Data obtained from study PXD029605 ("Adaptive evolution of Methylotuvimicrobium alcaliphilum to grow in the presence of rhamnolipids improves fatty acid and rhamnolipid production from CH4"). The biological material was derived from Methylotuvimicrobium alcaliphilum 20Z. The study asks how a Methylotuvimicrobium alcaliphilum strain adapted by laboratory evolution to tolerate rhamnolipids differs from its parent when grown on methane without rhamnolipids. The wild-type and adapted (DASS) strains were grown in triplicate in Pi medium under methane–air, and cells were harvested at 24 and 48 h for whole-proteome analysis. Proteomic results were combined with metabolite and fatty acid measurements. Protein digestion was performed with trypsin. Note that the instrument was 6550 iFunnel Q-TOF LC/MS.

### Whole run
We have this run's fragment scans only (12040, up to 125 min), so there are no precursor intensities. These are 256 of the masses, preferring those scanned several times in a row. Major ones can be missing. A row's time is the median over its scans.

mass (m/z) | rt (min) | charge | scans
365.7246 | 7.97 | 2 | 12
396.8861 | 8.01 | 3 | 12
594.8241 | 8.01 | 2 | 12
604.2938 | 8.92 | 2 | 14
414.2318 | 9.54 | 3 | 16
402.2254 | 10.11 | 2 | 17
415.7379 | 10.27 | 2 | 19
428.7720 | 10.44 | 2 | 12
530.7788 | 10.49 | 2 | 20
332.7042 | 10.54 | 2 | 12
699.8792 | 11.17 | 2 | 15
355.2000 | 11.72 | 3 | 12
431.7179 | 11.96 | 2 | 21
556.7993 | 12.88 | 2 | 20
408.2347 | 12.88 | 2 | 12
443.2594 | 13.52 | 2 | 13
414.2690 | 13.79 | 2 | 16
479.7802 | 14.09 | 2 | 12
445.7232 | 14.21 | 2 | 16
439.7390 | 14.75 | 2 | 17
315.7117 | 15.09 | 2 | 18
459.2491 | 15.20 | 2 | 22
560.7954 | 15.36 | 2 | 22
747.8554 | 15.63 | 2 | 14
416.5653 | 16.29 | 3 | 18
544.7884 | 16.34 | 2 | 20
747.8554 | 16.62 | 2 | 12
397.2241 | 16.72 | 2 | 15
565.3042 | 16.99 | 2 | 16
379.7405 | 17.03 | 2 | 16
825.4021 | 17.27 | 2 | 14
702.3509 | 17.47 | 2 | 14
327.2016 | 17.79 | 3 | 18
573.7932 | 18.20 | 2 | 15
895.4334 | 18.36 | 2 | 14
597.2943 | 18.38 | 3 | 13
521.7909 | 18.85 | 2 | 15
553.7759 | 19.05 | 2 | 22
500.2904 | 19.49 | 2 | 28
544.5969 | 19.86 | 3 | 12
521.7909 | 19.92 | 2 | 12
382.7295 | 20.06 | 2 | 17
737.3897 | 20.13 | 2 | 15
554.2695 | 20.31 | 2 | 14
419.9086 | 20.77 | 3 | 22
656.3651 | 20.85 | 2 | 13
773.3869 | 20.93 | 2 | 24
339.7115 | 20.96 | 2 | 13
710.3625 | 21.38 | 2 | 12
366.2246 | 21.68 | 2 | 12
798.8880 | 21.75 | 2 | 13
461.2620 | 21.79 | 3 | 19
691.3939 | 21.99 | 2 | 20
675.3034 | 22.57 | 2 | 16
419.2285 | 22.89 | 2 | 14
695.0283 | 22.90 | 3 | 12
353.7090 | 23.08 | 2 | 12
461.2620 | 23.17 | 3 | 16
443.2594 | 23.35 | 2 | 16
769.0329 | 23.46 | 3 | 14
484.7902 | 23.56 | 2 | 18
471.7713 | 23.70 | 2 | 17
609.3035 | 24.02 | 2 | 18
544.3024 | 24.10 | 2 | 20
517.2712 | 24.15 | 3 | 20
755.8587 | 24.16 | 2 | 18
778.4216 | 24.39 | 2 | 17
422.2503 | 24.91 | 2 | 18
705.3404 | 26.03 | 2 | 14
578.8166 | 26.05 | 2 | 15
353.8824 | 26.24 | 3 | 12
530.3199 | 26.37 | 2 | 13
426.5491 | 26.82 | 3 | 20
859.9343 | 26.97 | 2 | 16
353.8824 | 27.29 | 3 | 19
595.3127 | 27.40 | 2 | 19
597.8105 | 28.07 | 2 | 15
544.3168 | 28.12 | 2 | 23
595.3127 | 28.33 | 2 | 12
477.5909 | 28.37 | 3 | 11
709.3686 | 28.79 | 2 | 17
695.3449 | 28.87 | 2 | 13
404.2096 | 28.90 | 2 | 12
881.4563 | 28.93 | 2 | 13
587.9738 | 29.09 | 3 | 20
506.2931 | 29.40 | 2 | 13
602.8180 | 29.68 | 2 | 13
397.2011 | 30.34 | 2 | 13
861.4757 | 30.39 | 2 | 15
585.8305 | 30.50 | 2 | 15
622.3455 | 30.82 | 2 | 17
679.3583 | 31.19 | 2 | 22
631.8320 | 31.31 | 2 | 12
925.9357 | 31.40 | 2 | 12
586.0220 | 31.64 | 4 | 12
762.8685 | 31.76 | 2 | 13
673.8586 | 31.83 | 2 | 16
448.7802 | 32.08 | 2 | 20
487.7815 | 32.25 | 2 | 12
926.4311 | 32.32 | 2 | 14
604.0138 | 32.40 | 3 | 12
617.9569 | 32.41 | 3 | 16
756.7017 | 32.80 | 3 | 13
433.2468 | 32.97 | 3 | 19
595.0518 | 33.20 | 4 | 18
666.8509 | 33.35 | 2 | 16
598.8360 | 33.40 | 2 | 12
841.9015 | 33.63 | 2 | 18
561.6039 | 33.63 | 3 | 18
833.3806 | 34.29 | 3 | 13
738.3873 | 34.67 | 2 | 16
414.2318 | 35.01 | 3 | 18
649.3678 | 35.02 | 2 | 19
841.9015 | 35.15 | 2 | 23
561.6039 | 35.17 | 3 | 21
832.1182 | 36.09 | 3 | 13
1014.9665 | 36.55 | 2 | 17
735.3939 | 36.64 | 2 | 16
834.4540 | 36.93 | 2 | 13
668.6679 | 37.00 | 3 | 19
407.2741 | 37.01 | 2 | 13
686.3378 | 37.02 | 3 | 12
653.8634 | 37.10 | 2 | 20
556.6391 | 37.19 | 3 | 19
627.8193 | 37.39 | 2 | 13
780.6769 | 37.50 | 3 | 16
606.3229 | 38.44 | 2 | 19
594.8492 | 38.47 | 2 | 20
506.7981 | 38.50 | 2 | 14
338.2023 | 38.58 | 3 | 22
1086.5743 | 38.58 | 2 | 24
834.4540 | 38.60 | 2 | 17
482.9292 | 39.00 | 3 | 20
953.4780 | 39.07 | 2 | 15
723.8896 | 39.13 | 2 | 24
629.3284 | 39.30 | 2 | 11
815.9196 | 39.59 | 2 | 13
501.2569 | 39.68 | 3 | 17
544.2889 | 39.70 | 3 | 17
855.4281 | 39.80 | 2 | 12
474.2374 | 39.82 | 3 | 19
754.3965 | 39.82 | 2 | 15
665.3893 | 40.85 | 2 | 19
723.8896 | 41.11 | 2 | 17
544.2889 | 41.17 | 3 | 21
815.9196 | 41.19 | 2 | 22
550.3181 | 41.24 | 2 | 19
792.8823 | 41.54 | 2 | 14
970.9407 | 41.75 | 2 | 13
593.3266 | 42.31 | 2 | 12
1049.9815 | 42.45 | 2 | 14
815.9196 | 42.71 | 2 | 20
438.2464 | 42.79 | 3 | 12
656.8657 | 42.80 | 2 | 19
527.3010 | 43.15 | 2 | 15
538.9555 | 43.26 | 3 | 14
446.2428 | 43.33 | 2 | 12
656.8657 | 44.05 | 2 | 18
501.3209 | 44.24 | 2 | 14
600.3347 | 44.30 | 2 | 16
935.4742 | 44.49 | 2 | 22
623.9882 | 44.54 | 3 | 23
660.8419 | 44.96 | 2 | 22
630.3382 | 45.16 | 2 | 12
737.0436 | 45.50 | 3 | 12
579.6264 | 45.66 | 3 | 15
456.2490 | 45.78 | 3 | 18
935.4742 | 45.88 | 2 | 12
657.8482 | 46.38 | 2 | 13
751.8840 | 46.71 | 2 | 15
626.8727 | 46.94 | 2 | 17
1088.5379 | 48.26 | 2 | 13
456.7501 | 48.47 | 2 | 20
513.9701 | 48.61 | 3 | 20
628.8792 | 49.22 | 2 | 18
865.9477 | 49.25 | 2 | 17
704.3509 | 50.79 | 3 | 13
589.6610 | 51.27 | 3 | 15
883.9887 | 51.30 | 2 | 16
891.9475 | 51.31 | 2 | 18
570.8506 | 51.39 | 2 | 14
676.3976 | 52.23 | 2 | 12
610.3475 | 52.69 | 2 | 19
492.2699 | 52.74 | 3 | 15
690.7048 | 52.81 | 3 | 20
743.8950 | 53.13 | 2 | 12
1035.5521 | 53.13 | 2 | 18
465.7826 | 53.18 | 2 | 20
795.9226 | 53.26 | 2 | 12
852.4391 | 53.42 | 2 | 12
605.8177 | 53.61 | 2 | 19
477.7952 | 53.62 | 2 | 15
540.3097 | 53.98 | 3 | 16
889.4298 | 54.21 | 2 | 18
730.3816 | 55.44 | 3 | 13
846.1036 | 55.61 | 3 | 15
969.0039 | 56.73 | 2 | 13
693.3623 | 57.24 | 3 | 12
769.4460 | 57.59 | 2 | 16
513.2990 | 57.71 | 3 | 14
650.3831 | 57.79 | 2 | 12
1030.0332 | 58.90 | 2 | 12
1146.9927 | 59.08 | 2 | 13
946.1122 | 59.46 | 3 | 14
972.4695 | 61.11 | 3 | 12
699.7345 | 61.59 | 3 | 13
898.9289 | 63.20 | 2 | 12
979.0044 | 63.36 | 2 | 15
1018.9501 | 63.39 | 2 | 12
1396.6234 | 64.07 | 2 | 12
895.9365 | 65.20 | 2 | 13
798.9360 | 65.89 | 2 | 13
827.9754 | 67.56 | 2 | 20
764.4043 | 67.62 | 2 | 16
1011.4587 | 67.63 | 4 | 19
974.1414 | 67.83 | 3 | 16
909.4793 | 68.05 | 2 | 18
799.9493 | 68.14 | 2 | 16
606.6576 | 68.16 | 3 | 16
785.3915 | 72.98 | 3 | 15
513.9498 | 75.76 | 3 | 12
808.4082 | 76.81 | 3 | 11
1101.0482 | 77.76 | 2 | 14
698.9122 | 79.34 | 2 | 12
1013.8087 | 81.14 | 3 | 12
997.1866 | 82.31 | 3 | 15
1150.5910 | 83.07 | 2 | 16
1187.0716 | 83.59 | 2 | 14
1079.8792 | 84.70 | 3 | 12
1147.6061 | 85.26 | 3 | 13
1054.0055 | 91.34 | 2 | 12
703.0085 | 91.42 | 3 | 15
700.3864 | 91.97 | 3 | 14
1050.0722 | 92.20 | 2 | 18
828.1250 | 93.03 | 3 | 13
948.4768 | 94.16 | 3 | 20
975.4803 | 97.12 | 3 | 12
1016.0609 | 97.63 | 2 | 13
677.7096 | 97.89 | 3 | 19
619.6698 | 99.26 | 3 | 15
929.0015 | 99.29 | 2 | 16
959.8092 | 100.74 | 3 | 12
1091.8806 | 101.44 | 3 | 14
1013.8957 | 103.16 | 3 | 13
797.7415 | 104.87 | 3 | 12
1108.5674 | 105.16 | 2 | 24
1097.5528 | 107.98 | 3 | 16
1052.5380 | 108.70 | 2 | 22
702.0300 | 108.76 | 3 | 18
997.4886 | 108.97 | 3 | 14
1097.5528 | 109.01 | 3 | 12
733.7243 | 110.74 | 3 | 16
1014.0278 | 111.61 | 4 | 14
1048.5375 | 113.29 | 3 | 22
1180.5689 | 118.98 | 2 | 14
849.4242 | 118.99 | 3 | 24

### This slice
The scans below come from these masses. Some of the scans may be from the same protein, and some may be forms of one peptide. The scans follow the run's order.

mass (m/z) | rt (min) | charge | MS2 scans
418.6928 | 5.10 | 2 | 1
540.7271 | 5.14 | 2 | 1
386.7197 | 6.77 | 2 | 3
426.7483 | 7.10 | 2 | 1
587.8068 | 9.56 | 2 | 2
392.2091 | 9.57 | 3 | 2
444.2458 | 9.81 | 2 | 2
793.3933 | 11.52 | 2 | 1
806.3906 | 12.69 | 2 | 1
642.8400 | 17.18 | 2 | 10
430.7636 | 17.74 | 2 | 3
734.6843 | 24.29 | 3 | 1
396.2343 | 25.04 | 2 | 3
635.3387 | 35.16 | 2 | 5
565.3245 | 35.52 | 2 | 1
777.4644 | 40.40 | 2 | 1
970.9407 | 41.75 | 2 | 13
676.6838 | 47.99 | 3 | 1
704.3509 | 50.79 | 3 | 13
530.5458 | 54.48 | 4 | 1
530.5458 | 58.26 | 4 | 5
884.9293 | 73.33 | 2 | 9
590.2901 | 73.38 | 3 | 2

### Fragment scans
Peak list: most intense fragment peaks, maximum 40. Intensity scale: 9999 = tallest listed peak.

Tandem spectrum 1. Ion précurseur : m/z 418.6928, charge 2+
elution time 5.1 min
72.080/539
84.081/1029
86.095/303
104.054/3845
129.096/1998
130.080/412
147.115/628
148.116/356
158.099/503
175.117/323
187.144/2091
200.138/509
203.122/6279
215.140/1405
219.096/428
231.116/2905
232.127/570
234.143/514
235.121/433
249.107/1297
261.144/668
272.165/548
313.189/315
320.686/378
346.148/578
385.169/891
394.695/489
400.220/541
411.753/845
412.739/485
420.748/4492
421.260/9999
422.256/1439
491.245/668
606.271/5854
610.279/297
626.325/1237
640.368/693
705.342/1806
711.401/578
Assignments: 203.12 -> a2, 606.27 -> y6, 104.05 -> Imm-M, 231.12 -> b2, 705.34 -> y7, 84.08 -> Imm-K-NH3, 491.25 -> y5, 147.12 -> y1, 346.15 -> b3, 72.08 -> Imm-V, 234.14 -> y2
Candidate: MVDAGESK - 99%

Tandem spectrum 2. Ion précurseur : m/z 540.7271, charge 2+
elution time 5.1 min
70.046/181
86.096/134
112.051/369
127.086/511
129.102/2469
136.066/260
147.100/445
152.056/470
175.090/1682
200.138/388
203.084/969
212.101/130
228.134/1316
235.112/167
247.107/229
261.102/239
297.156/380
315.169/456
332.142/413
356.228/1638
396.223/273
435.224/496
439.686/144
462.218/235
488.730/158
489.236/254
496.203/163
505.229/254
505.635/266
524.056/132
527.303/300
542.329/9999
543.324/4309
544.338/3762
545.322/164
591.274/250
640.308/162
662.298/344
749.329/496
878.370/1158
Assignments: 129.10 -> y1-H2O, 175.09 -> a2, 878.37 -> y8, 203.08 -> b2, 749.33 -> y7, 662.30 -> y6, 462.22 -> y4, 496.20 -> y9-H2O++, 439.69 -> y8++
Candidate: AMESAEGEEK - 99%

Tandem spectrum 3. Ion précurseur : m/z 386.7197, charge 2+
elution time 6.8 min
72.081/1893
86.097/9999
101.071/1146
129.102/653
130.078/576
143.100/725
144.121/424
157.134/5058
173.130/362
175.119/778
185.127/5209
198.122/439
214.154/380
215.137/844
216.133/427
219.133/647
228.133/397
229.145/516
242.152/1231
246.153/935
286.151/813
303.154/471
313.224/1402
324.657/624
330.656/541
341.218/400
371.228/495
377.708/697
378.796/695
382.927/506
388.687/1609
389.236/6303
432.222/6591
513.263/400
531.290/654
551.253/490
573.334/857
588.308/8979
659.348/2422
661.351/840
Assignments: 86.10 -> Imm-L/I, 588.31 -> y6, 432.22 -> y4, 185.13 -> b2, 157.13 -> a2, 659.35 -> y7, 72.08 -> Imm-V, 313.22 -> a4, 242.15 -> b3, 246.15 -> y2, 286.15 -> y6-NH3++, 175.12 -> y1, 377.71 -> parent-H2O++, 531.29 -> y5, 341.22 -> b4, 228.13 -> internal AGV, 214.15 -> a3
Candidate: LAGVGEAR - 99%

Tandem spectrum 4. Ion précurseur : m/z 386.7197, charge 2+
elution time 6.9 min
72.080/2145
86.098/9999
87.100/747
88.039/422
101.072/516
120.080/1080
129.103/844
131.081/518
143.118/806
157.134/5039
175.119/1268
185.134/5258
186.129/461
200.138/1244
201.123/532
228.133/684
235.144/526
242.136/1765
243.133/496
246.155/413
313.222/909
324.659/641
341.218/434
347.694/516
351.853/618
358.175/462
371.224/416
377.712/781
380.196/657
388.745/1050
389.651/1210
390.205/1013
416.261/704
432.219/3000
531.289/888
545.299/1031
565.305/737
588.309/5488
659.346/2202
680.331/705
Same precursor as scan 3 and at about the same time. Shared peaks include that scan's b4, y1, y2, y4, y5, y6 and y7.
Assignments: 86.10 -> Imm-L/I, 588.31 -> y6, 157.13 -> a2, 432.22 -> y4, 659.35 -> y7, 72.08 -> Imm-V, 175.12 -> y1, 313.22 -> a4, 531.29 -> y5, 377.71 -> parent-H2O++, 87.10 -> Imm-L/I M+1, 228.13 -> internal AGV, 358.18 -> y3-NH3, 341.22 -> b4, 246.16 -> y2
Candidate: LAGVGEAR - 99%

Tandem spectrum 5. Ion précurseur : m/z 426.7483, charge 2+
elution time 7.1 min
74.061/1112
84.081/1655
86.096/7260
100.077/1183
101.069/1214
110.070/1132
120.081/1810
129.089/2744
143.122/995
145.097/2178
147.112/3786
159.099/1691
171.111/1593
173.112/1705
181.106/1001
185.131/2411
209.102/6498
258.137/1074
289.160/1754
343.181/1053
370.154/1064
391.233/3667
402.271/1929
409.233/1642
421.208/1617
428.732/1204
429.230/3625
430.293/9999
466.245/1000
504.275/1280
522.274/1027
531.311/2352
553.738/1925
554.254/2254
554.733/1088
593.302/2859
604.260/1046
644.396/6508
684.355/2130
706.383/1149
Assignments: 86.10 -> Imm-L/I, 644.40 -> y6, 209.10 -> b2, 147.11 -> y1, 391.23 -> y7++, 593.30 -> b6, 531.31 -> y5, 402.27 -> y4, 84.08 -> Imm-K-NH3, 706.38 -> b7, 110.07 -> Imm-H, 522.27 -> b5, 181.11 -> a2
Candidate: AHLEAAIK - 99%

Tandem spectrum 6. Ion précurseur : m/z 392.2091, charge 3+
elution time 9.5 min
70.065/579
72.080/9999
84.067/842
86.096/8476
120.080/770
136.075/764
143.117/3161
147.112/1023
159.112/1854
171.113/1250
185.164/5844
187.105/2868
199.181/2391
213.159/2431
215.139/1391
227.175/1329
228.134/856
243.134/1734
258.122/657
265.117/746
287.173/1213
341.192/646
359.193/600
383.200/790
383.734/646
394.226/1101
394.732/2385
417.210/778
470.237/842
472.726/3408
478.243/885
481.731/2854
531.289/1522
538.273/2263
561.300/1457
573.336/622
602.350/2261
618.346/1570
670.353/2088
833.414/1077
Assignments: 72.08 -> Imm-V, 86.10 -> Imm-L/I, 185.16 -> a2, 472.73 -> y8-H2O++, 187.11 -> y2-NH3, 481.73 -> y8++, 213.16 -> b2, 538.27 -> y9++, 670.35 -> y6, 243.13 -> internal LE, 215.14 -> internal LE-CO, 833.41 -> y7, 147.11 -> y1, 470.24 -> y4, 417.21 -> y7++, 136.08 -> Imm-Y, 341.19 -> y3
Candidate: VLEYSIEHGK - 90%

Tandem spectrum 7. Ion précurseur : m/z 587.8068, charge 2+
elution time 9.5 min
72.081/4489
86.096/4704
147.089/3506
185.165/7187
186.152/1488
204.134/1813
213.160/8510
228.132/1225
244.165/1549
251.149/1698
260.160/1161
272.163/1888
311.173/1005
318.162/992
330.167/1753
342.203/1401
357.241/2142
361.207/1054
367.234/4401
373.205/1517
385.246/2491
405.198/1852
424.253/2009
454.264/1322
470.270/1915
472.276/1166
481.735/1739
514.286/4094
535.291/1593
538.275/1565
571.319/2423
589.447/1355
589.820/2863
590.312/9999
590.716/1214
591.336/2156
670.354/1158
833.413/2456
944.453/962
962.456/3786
The same neutral mass as scan 6, in a different charge state and at about the same time. Recurring here: scan 6's b2, y6, y7, y8++ and y9++.
Assignments: 213.16 -> b2, 185.17 -> a2, 86.10 -> Imm-L/I, 72.08 -> Imm-V, 962.46 -> y8, 833.41 -> y7, 204.13 -> y2, 330.17 -> internal SIE, 481.74 -> y8++, 538.28 -> y9++, 342.20 -> b3, 670.35 -> y6, 944.45 -> y8-H2O
Candidate: VLEYSIEHGK - 99%

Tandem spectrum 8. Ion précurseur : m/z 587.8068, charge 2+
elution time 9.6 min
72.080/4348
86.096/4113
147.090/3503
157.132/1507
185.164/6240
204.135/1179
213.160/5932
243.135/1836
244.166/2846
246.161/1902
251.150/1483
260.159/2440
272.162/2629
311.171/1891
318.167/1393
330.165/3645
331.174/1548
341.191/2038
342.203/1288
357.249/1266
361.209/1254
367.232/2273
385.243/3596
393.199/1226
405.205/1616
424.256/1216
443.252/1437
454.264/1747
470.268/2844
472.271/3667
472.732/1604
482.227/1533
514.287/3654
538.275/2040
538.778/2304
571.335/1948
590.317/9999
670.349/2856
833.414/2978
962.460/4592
The same precursor as scan 7 and at about the same time. The peaks in common include scan 7's b2, b3, y2, y6, y7, y8 and y9++.
Assignments: 185.16 -> a2, 213.16 -> b2, 962.46 -> y8, 72.08 -> Imm-V, 86.10 -> Imm-L/I, 330.17 -> internal SIE, 833.41 -> y7, 670.35 -> y6, 538.78 -> y9++ M+1, 538.28 -> y9++, 341.19 -> y3, 472.73 -> y8-H2O++, 342.20 -> b3, 204.14 -> y2
Candidate: VLEYSIEHGK - 99%

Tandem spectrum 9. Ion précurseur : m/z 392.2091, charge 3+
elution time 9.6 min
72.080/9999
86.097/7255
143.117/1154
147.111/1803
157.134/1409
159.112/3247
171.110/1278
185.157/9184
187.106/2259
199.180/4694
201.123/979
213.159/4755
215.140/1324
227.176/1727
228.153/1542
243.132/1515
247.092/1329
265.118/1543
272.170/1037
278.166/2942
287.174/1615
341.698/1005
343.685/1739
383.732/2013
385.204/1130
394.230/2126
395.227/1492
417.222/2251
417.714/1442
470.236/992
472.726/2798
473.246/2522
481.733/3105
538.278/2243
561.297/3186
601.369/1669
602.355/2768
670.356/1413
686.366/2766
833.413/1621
The same precursor as scan 6 and at about the same time. Shared peaks include scan 6's b2, y1, y4, y6, y7, y8++ and y9++.
Assignments: 72.08 -> Imm-V, 86.10 -> Imm-L/I, 213.16 -> b2, 481.73 -> y8++, 472.73 -> y8-H2O++, 187.11 -> y2-NH3, 538.28 -> y9++, 147.11 -> y1, 833.41 -> y7, 670.36 -> y6, 470.24 -> y4
Candidate: VLEYSIEHGK - 90%

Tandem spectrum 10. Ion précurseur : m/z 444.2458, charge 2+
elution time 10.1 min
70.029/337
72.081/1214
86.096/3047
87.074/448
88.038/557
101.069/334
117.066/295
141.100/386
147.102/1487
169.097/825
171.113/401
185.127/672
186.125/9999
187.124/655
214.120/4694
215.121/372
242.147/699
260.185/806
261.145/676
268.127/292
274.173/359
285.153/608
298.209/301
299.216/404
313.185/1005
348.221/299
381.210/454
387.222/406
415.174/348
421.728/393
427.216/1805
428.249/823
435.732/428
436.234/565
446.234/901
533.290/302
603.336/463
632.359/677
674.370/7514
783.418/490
Assignments: 186.13 -> a2, 674.37 -> y6, 214.12 -> b2, 86.10 -> Imm-L/I, 72.08 -> Imm-V, 285.15 -> b3, 88.04 -> Imm-D, 603.34 -> y5, 435.73 -> parent-NH3++, 387.22 -> y7++, 171.11 -> internal VA, 268.13 -> b3-NH3
Candidate: NVADEVIK - 80%

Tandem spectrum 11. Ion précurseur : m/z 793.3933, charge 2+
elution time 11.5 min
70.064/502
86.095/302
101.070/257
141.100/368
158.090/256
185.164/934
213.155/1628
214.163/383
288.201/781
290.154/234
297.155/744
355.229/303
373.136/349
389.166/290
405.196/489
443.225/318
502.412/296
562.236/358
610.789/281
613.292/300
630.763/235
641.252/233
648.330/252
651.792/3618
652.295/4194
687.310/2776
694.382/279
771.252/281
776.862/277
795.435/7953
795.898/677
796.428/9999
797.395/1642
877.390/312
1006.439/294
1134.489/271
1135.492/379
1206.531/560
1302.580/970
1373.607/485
Assignments: 652.30 -> y11++ M+1, 651.79 -> y11++, 687.31 -> y12++, 1302.58 -> y11, 185.16 -> a2, 297.16 -> internal PAQ, 70.06 -> Imm-P, 1373.61 -> y12, 1135.49 -> y9 M+1, 373.14 -> internal QED, 877.39 -> y7, 86.10 -> Imm-L/I, 1006.44 -> y8, 1134.49 -> y9, 101.07 -> Imm-Q, 158.09 -> y1-NH3
Candidate: LVAPAQEDVEETER - 90%

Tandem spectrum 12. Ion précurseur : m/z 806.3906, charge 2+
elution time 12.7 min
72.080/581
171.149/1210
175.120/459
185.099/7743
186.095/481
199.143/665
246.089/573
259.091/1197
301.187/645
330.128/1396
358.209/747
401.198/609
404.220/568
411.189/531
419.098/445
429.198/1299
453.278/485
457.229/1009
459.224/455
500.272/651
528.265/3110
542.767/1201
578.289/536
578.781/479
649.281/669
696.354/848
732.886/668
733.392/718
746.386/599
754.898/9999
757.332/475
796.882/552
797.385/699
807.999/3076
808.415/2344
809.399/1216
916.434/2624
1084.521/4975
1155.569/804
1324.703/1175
Assignments: 1084.52 -> y10, 528.27 -> b5, 916.43 -> y8, 330.13 -> internal EEA, 429.20 -> internal VEEA, 171.15 -> a2, 542.77 -> y10++, 457.23 -> b4, 696.35 -> b7, 1155.57 -> y11, 797.39 -> parent-H2O++, 649.28 -> y5, 199.14 -> b2, 500.27 -> a5, 401.20 -> y7-H2O++, 72.08 -> Imm-V, 578.29 -> y11++, 175.12 -> y1
Candidate: VVEEAPAPGITDEER - 90%

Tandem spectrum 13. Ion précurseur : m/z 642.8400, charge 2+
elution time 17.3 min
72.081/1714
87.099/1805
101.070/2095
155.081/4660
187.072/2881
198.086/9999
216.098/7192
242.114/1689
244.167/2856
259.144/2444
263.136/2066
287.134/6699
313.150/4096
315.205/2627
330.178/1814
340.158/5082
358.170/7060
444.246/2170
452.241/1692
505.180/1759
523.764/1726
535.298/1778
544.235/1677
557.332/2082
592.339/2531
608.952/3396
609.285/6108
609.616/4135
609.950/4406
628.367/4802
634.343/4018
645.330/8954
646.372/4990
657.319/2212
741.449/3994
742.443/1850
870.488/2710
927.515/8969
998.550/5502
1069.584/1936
Assignments: 198.09 -> b3-H2O, 927.52 -> y9, 216.10 -> b3, 358.17 -> b5, 287.13 -> b4, 998.55 -> y10, 340.16 -> b5-H2O, 628.37 -> y6, 741.45 -> y7, 187.07 -> internal GE, 244.17 -> y2, 870.49 -> y8, 315.21 -> y3, 657.32 -> b8, 444.25 -> y4, 557.33 -> y5, 1069.58 -> y11, 330.18 -> a5, 535.30 -> y11++, 544.24 -> b7
Candidate: GSAAAGEIAIEAPK - 99%

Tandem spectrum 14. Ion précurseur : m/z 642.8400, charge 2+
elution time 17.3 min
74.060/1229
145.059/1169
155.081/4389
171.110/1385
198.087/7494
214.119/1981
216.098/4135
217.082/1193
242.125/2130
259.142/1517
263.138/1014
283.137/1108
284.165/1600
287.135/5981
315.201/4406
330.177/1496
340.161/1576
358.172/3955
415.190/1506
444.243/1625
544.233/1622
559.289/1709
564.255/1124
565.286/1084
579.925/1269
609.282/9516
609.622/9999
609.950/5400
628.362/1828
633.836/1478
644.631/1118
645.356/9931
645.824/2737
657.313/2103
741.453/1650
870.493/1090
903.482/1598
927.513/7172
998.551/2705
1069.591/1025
The same precursor as scan 13 and at about the same time. Shared peaks include that scan's y3, y4, y6, y7, y8, y9, y10 and y11.
Assignments: 198.09 -> b3-H2O, 927.51 -> y9, 287.14 -> b4, 315.20 -> y3, 216.10 -> b3, 358.17 -> b5, 998.55 -> y10, 657.31 -> b8, 214.12 -> internal AAA, 628.36 -> y6, 741.45 -> y7, 444.24 -> y4, 544.23 -> b7, 340.16 -> b5-H2O, 259.14 -> a4, 415.19 -> b6, 330.18 -> a5, 633.84 -> parent-H2O++, 145.06 -> b2, 870.49 -> y8, 1069.59 -> y11
Candidate: GSAAAGEIAIEAPK - 99%

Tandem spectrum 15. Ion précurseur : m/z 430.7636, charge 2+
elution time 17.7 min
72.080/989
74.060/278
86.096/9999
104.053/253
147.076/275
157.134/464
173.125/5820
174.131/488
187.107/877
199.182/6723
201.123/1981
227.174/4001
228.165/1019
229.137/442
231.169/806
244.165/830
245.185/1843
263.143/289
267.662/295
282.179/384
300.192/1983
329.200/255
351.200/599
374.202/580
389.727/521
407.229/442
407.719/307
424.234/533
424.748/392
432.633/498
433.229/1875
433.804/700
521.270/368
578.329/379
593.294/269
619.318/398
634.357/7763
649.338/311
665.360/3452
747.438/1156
Assignments: 86.10 -> Imm-L/I, 634.36 -> y5, 199.18 -> a2, 227.17 -> b2, 747.44 -> y6, 244.17 -> y2, 407.23 -> y3, 521.27 -> y4
Candidate: IIINYPK - 99%

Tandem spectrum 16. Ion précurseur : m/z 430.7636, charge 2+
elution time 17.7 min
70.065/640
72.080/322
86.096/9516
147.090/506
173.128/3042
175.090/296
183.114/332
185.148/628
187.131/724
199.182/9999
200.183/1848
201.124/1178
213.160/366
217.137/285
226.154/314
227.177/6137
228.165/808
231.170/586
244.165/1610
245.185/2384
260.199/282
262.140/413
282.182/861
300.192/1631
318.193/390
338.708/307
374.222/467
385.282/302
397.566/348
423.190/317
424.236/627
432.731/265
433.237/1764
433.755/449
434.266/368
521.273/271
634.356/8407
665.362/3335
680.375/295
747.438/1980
Same precursor as scan 15 and at about the same time. The peaks in common include scan 15's b2, y2, y4, y5 and y6.
Assignments: 199.18 -> a2, 86.10 -> Imm-L/I, 634.36 -> y5, 227.18 -> b2, 747.44 -> y6, 244.17 -> y2, 70.07 -> Imm-P, 374.22 -> y6++, 226.15 -> y2-H2O, 521.27 -> y4
Candidate: IIINYPK - 90%

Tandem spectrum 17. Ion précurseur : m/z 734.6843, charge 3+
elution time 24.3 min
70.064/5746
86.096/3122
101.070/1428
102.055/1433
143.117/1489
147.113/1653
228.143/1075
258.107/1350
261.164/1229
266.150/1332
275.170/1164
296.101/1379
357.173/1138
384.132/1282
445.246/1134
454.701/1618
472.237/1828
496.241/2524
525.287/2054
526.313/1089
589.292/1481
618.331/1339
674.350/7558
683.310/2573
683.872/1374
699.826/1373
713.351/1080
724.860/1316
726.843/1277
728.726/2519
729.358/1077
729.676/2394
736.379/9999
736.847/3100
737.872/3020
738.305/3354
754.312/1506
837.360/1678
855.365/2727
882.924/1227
Assignments: 674.35 -> y12++, 70.06 -> Imm-P, 86.10 -> Imm-L/I, 855.37 -> b8, 837.36 -> b8-H2O, 147.11 -> y1, 754.31 -> b7, 102.06 -> Imm-E, 101.07 -> Imm-Q, 266.15 -> internal PPA, 724.86 -> y13++, 384.13 -> b3, 275.17 -> y2
Candidate: MDHADIATPPAEEAVEHIQK - 90%

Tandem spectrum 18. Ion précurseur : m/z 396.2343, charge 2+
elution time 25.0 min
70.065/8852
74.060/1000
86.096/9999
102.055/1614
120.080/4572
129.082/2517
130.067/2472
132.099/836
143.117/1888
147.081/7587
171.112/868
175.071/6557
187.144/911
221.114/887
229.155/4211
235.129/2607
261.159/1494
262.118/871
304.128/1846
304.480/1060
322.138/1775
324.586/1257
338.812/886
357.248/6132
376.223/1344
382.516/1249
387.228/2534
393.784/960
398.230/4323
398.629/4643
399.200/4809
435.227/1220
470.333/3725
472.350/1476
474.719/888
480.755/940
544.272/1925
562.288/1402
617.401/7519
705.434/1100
Assignments: 86.10 -> Imm-L/I, 70.07 -> Imm-P, 617.40 -> y5, 175.07 -> b2, 357.25 -> y3, 120.08 -> Imm-F, 470.33 -> y4, 387.23 -> parent-H2O++, 304.13 -> b3-H2O, 322.14 -> b3, 261.16 -> internal FL, 435.23 -> b4
Candidate: SSFLPLK - 70%

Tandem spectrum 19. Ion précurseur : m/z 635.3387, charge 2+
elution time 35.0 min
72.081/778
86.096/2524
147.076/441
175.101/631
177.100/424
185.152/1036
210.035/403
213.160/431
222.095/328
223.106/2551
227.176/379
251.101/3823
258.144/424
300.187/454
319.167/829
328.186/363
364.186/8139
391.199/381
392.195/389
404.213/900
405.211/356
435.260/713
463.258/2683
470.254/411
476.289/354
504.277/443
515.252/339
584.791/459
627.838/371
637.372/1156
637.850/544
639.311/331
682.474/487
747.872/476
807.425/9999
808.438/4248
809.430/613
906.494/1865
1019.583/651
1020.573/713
Assignments: 807.43 -> y7, 364.19 -> b3, 251.10 -> b2, 463.26 -> b4, 223.11 -> a2, 86.10 -> Imm-L/I, 906.49 -> y8, 404.21 -> y7++, 72.08 -> Imm-V, 435.26 -> a4, 1019.58 -> y9, 213.16 -> internal LV, 476.29 -> y4-H2O
Candidate: SYLVPSEFVTK - 90%

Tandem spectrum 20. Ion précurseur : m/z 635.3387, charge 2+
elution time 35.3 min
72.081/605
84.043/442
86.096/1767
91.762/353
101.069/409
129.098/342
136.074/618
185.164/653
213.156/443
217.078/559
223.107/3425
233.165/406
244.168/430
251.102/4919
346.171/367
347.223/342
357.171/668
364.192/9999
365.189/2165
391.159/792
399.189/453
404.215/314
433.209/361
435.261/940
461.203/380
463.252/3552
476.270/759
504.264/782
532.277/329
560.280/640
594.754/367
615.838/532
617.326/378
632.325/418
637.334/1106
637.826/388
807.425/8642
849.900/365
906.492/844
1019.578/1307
The same precursor as scan 19 and at about the same time. Shared peaks include scan 19's b2, b3, b4, y7, y7++, y8 and y9.
Assignments: 364.19 -> b3, 807.43 -> y7, 251.10 -> b2, 463.25 -> b4, 223.11 -> a2, 86.10 -> Imm-L/I, 1019.58 -> y9, 435.26 -> a4, 906.49 -> y8, 136.07 -> Imm-Y, 72.08 -> Imm-V, 84.04 -> Imm-E-H2O, 461.20 -> internal PSEF, 346.17 -> b3-H2O, 347.22 -> y3, 404.22 -> y7++
Candidate: SYLVPSEFVTK - 90%

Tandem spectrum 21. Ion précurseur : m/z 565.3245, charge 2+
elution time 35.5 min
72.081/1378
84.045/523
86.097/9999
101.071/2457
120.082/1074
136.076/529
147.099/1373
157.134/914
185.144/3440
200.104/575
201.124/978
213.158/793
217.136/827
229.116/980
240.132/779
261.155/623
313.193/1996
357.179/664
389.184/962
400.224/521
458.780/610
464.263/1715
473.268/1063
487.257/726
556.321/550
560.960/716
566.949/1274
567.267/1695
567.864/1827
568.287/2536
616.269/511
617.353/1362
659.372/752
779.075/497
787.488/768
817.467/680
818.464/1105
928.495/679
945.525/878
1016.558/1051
Assignments: 86.10 -> Imm-L/I, 101.07 -> Imm-Q, 313.19 -> b3, 464.26 -> y8-H2O++, 617.35 -> y5, 473.27 -> y8++, 1016.56 -> y9, 201.12 -> internal SI, 157.13 -> a2, 945.53 -> y8, 817.47 -> y7, 928.50 -> y8-NH3, 200.10 -> internal AQ, 556.32 -> parent-H2O++, 84.05 -> Imm-E-H2O, 400.22 -> b4
Candidate: IAQSILDELK - 99%

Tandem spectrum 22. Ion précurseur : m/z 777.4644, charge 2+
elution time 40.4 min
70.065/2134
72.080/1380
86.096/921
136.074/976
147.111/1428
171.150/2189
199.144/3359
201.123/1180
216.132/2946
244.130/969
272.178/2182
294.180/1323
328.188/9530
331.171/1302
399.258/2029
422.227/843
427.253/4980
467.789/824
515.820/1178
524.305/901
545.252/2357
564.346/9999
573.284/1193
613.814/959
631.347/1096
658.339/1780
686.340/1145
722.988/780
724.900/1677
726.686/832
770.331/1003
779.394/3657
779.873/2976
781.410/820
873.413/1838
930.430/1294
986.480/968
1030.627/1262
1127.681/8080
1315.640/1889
Assignments: 564.35 -> y11++, 328.19 -> b3, 1127.68 -> y11, 427.25 -> b4, 199.14 -> b2, 171.15 -> a2, 70.07 -> Imm-P, 399.26 -> a4, 147.11 -> y1, 72.08 -> Imm-V, 294.18 -> internal VPP, 1030.63 -> y10, 201.12 -> internal VT, 515.82 -> y10++, 524.31 -> b5
Candidate: VVEVPPPPVVTPPVK - 90%

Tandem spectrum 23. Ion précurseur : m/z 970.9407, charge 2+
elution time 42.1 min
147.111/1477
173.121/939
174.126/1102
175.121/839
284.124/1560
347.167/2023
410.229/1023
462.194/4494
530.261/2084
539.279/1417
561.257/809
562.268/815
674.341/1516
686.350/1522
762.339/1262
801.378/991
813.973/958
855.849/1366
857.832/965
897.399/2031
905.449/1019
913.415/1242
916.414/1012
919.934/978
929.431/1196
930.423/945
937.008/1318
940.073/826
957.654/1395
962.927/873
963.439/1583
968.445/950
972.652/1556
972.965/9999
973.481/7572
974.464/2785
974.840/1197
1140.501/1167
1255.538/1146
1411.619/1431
Assignments: -
Candidate: not identified

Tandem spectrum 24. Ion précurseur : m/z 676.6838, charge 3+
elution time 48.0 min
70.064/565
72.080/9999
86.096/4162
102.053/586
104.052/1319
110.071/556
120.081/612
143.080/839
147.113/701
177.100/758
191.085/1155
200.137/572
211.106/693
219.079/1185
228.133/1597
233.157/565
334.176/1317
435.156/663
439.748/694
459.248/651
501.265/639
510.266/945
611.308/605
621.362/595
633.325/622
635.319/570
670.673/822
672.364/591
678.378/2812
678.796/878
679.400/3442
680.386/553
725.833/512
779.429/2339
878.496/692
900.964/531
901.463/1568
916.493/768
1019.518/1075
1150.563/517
Assignments: 72.08 -> Imm-V, 86.10 -> Imm-L/I, 678.38 -> y6, 779.43 -> y7, 228.13 -> b2, 104.05 -> Imm-M, 1019.52 -> b9, 510.27 -> b9++, 670.67 -> parent-H2O+++, 147.11 -> y1, 439.75 -> y8++, 211.11 -> b2-NH3, 878.50 -> y8, 501.27 -> b9-H2O++, 120.08 -> Imm-F, 611.31 -> y11-H2O++, 621.36 -> y5, 200.14 -> a2, 70.06 -> Imm-P, 110.07 -> Imm-H, 900.96 -> y16++, 1150.56 -> b10
Candidate: VQVEHPVTEMVTGFDIVK - 90%

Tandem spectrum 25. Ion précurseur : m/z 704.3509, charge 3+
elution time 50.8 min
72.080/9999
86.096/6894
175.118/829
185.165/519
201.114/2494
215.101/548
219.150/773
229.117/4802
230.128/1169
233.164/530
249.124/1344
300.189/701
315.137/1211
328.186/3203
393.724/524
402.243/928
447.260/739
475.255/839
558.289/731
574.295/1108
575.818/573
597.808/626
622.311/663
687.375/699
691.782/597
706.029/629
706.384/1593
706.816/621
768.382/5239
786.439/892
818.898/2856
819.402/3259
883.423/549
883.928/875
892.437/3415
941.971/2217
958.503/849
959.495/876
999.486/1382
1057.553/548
Assignments: 72.08 -> Imm-V, 86.10 -> Imm-L/I, 768.38 -> y14++, 229.12 -> b2, 892.44 -> y16++, 819.40 -> y15++ M+1, 328.19 -> b3, 818.90 -> y15++, 941.97 -> y17++, 999.49 -> y18++, 249.12 -> internal FT, 574.30 -> y5, 402.24 -> y3, 786.44 -> y7, 883.93 -> y16-NH3++, 958.50 -> y9, 475.26 -> b4, 175.12 -> y1, 447.26 -> a4, 558.29 -> b5-H2O, 300.19 -> a3, 687.38 -> y6, 597.81 -> y11++, 883.42 -> y16-H2O++, 1057.55 -> y10, 215.10 -> internal DV, 393.72 -> y7++
Candidate: IDVFTPEDHVGDVIGDLNR - 99%

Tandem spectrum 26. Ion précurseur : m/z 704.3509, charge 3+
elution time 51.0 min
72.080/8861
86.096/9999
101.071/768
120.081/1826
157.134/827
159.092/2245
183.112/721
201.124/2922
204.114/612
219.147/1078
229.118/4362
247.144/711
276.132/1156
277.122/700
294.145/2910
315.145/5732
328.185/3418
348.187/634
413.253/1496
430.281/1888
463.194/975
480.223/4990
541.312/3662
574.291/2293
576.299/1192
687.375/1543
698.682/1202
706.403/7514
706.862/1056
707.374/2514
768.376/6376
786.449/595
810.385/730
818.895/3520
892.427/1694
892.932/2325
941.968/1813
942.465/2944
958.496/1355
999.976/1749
Same precursor as scan 25 and at about the same time. Recurring here: scan 25's y5, y6, y7, y9, y14++, y15++, y16++ and y17++.
Assignments: 86.10 -> Imm-L/I, 72.08 -> Imm-V, 768.38 -> y14++, 229.12 -> b2, 818.90 -> y15++, 328.19 -> b3, 942.47 -> y17++ M+1, 201.12 -> a2, 892.93 -> y16++ M+1, 574.29 -> y5, 120.08 -> Imm-F, 941.97 -> y17++, 892.43 -> y16++, 687.38 -> y6, 958.50 -> y9, 576.30 -> b5, 219.15 -> internal VF-CO, 810.39 -> y15-NH3++, 247.14 -> internal VF, 786.45 -> y7
Candidate: IDVFTPEDHVGDVIGDLNR - 90%

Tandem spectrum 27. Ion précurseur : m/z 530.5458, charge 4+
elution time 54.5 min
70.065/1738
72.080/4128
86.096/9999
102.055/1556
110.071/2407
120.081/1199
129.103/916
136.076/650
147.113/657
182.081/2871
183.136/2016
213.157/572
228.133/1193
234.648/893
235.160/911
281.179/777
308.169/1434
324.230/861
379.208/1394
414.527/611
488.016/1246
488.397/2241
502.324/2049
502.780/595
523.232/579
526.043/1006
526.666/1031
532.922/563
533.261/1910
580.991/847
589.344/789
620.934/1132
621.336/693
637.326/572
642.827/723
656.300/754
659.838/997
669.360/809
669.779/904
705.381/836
Assignments: 86.10 -> Imm-L/I, 72.08 -> Imm-V, 110.07 -> Imm-H, 70.07 -> Imm-P, 102.06 -> Imm-E, 308.17 -> b3, 379.21 -> b4, 488.02 -> y18++++, 526.04 -> parent-H2O++++, 659.84 -> y12++, 129.10 -> y1-H2O, 234.65 -> y4++, 324.23 -> internal PIL, 580.99 -> y16+++, 705.38 -> b14++, 669.36 -> y19+++, 589.34 -> b6, 147.11 -> y1, 213.16 -> internal LV
Candidate: LGHAPILVEHAEAALEHALK - 90%

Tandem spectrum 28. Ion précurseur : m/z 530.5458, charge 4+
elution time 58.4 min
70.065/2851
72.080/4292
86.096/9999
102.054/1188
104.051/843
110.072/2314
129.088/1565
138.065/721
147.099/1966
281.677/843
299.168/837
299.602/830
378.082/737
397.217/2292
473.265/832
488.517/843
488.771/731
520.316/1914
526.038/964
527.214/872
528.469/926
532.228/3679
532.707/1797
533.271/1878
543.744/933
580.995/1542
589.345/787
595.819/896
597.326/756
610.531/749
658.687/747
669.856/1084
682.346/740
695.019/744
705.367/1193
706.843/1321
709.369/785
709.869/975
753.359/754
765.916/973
The same precursor as scan 27, but 4 min later. Recurring here: scan 27's b6, b14++ and y16+++.
Assignments: 86.10 -> Imm-L/I, 72.08 -> Imm-V, 70.07 -> Imm-P, 110.07 -> Imm-H, 397.22 -> y11+++, 581.00 -> y16+++, 705.37 -> b14++, 102.05 -> Imm-E, 669.86 -> b13++, 709.87 -> y13++ M+1, 765.92 -> y14++, 526.04 -> parent-H2O++++, 299.17 -> y5++, 589.35 -> b6, 709.37 -> y13++, 597.33 -> y5
Candidate: LGHAPILVEHAEAALEHALK - 90%

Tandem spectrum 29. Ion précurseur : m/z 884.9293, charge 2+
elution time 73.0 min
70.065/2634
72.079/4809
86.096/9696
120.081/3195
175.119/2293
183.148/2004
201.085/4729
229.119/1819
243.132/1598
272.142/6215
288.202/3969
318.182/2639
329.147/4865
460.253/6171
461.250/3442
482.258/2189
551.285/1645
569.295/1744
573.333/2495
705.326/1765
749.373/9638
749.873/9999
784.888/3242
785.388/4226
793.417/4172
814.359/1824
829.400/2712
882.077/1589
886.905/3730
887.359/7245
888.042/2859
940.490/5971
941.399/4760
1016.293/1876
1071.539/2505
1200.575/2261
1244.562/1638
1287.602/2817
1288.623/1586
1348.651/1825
Assignments: 749.87 -> y13++ M+1, 86.10 -> Imm-L/I, 749.37 -> y13++, 460.25 -> y4, 940.49 -> y8, 201.09 -> b2, 785.39 -> y14++ M+1, 793.42 -> y7, 288.20 -> y2, 784.89 -> y14++, 120.08 -> Imm-F, 1287.60 -> y11, 70.07 -> Imm-P, 1071.54 -> y9, 573.33 -> y5, 175.12 -> y1, 1200.58 -> y10, 482.26 -> b5, 229.12 -> internal DL, 705.33 -> internal PLSEMF, 569.30 -> b6, 551.29 -> b6-H2O
Candidate: AEAPLSEMFGYIGDLR - 99%

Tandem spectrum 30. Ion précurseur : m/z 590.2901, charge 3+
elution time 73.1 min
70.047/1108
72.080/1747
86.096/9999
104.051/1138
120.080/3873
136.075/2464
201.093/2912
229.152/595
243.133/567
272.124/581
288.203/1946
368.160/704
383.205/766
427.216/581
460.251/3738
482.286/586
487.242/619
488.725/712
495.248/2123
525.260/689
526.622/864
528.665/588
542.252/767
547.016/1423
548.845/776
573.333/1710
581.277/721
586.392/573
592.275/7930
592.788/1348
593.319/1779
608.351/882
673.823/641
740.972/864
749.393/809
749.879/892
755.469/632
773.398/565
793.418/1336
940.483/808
The same neutral mass as scan 29, at another charge and at about the same time. Shared peaks include that scan's y2, y4, y5, y7 and y8.
Assignments: 86.10 -> Imm-L/I, 592.28 -> y10-NH3++, 120.08 -> Imm-F, 460.25 -> y4, 136.08 -> Imm-Y, 288.20 -> y2, 573.33 -> y5, 793.42 -> y7, 104.05 -> Imm-M, 940.48 -> y8, 368.16 -> internal FGY, 427.22 -> internal PLSE, 272.12 -> b3
Candidate: AEAPLSEMFGYIGDLR - 90%

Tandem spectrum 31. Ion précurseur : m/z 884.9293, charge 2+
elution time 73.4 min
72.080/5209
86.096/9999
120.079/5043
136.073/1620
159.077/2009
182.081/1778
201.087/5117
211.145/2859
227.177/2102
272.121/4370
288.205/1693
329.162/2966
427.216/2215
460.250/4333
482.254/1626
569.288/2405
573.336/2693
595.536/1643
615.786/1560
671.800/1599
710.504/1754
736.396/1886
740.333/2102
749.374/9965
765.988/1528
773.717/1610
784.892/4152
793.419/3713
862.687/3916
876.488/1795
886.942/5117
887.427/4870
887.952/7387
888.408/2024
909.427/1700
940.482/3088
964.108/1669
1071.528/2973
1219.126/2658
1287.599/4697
The same precursor as scan 29 and at about the same time. The peaks in common include that scan's y4, y5, y7, y8, y9, y11, y13++ and y14++.
Assignments: 86.10 -> Imm-L/I, 749.37 -> y13++, 201.09 -> b2, 120.08 -> Imm-F, 1287.60 -> y11, 272.12 -> b3, 460.25 -> y4, 784.89 -> y14++, 793.42 -> y7, 940.48 -> y8, 1071.53 -> y9, 211.15 -> internal PL, 573.34 -> y5, 569.29 -> b6, 427.22 -> internal PLSE, 736.40 -> y6, 288.21 -> y2, 482.25 -> b5, 136.07 -> Imm-Y
Candidate: AEAPLSEMFGYIGDLR - 99%

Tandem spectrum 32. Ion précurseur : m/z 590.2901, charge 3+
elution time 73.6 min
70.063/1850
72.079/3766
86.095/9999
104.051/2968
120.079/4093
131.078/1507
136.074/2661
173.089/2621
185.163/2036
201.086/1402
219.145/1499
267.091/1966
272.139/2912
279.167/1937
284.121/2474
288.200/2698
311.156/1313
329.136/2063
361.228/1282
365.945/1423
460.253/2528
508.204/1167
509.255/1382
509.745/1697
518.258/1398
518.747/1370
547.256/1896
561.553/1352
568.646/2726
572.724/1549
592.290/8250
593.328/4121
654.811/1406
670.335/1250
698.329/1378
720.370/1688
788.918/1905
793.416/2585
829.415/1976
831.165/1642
Same precursor as scan 30 and at about the same time. The peaks in common include scan 30's y2, y4 and y7.
Assignments: 86.10 -> Imm-L/I, 120.08 -> Imm-F, 104.05 -> Imm-M, 288.20 -> y2, 136.07 -> Imm-Y, 173.09 -> a2, 793.42 -> y7, 460.25 -> y4, 70.06 -> Imm-P, 201.09 -> b2, 698.33 -> b7, 670.34 -> a7
Candidate: AEAPLSEMFGYIGDLR - 90%

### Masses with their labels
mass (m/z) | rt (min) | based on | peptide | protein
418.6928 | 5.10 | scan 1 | MVDAGESK | Formate/nitrate transporter (G4SVJ7)
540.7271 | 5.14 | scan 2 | AMESAEGEEK | Metal-binding protein smbP (Modular protein) (G4SZG8)
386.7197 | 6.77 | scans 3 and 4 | LAGVGEAR | Formate/nitrate transporter (G4SVJ7)
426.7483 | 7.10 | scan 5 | AHLEAAIK | Metal-binding protein smbP (Modular protein) (G4SZG8)
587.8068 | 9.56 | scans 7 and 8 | VLEYSIEHGK | Metal-binding protein smbP (Modular protein) (G4SZG8)
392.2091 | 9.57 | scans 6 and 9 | VLEYSIEHGK | Metal-binding protein smbP (Modular protein) (G4SZG8)
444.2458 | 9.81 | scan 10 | NVADEVIK (uncertain) | fusA, if the peptide is right
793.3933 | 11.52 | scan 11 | LVAPAQEDVEETER | FimV N-terminal domain protein (G4SVV2)
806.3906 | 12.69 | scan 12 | VVEEAPAPGITDEER | accC
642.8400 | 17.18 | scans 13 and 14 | GSAAAGEIAIEAPK | Metal-binding protein smbP (Modular protein) (G4SZG8)
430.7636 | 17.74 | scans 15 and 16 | IIINYPK | secY
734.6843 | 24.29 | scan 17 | MDHADIATPPAEEAVEHIQK | Metal-binding protein smbP (Modular protein) (G4SZG8)
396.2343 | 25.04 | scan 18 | SSFLPLK (uncertain) | secY, if the peptide is right
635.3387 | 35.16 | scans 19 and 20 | SYLVPSEFVTK | Formate/nitrate transporter (G4SVJ7)
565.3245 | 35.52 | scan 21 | IAQSILDELK | FimV N-terminal domain protein (G4SVV2)
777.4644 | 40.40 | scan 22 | VVEVPPPPVVTPPVK | FimV N-terminal domain protein (G4SVV2)
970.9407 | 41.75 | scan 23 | no label | -
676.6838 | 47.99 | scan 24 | VQVEHPVTEMVTGFDIVK | accC
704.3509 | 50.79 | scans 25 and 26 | IDVFTPEDHVGDVIGDLNR | fusA
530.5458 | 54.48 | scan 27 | LGHAPILVEHAEAALEHALK | Metal-binding protein smbP (Modular protein) (G4SZG8)
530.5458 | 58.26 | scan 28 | LGHAPILVEHAEAALEHALK | Metal-binding protein smbP (Modular protein) (G4SZG8)
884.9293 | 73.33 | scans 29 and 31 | AEAPLSEMFGYIGDLR | fusA
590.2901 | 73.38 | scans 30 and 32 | AEAPLSEMFGYIGDLR | fusA

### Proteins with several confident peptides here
- Scans 1, 3, 4, 19 and 20: 3 peptides of Formate/nitrate transporter (MEALZ_1280, G4SVJ7). These scans cover residues 2-20 and 142-149 of its 269 residues.
- Scans 2, 5, 6, 7, 8, 9, 13, 14, 17, 27 and 28: 6 peptides of Metal-binding protein smbP (Modular protein) (MEALZ_1621, G4SZG8). These scans cover residues 41-108 and 114-127 of its 147 residues.
- Scans 11, 21 and 22: 3 peptides of FimV N-terminal domain protein (MEALZ_3525, G4SVV2). These scans cover residues 280-293, 361-375 and 839-848 of its 848 residues.
- Scans 12 and 24: 2 peptides of Biotin carboxylase (accC, G4SU73). These scans cover residues 239-253 and 293-310 of its 447 residues.
- Scans 25, 26, 29, 30, 31 and 32: 2 peptides of Elongation factor G (fusA, G4T3R0). These scans cover residues 604-622 and 641-656 of its 694 residues. Scan 10 may belong here too.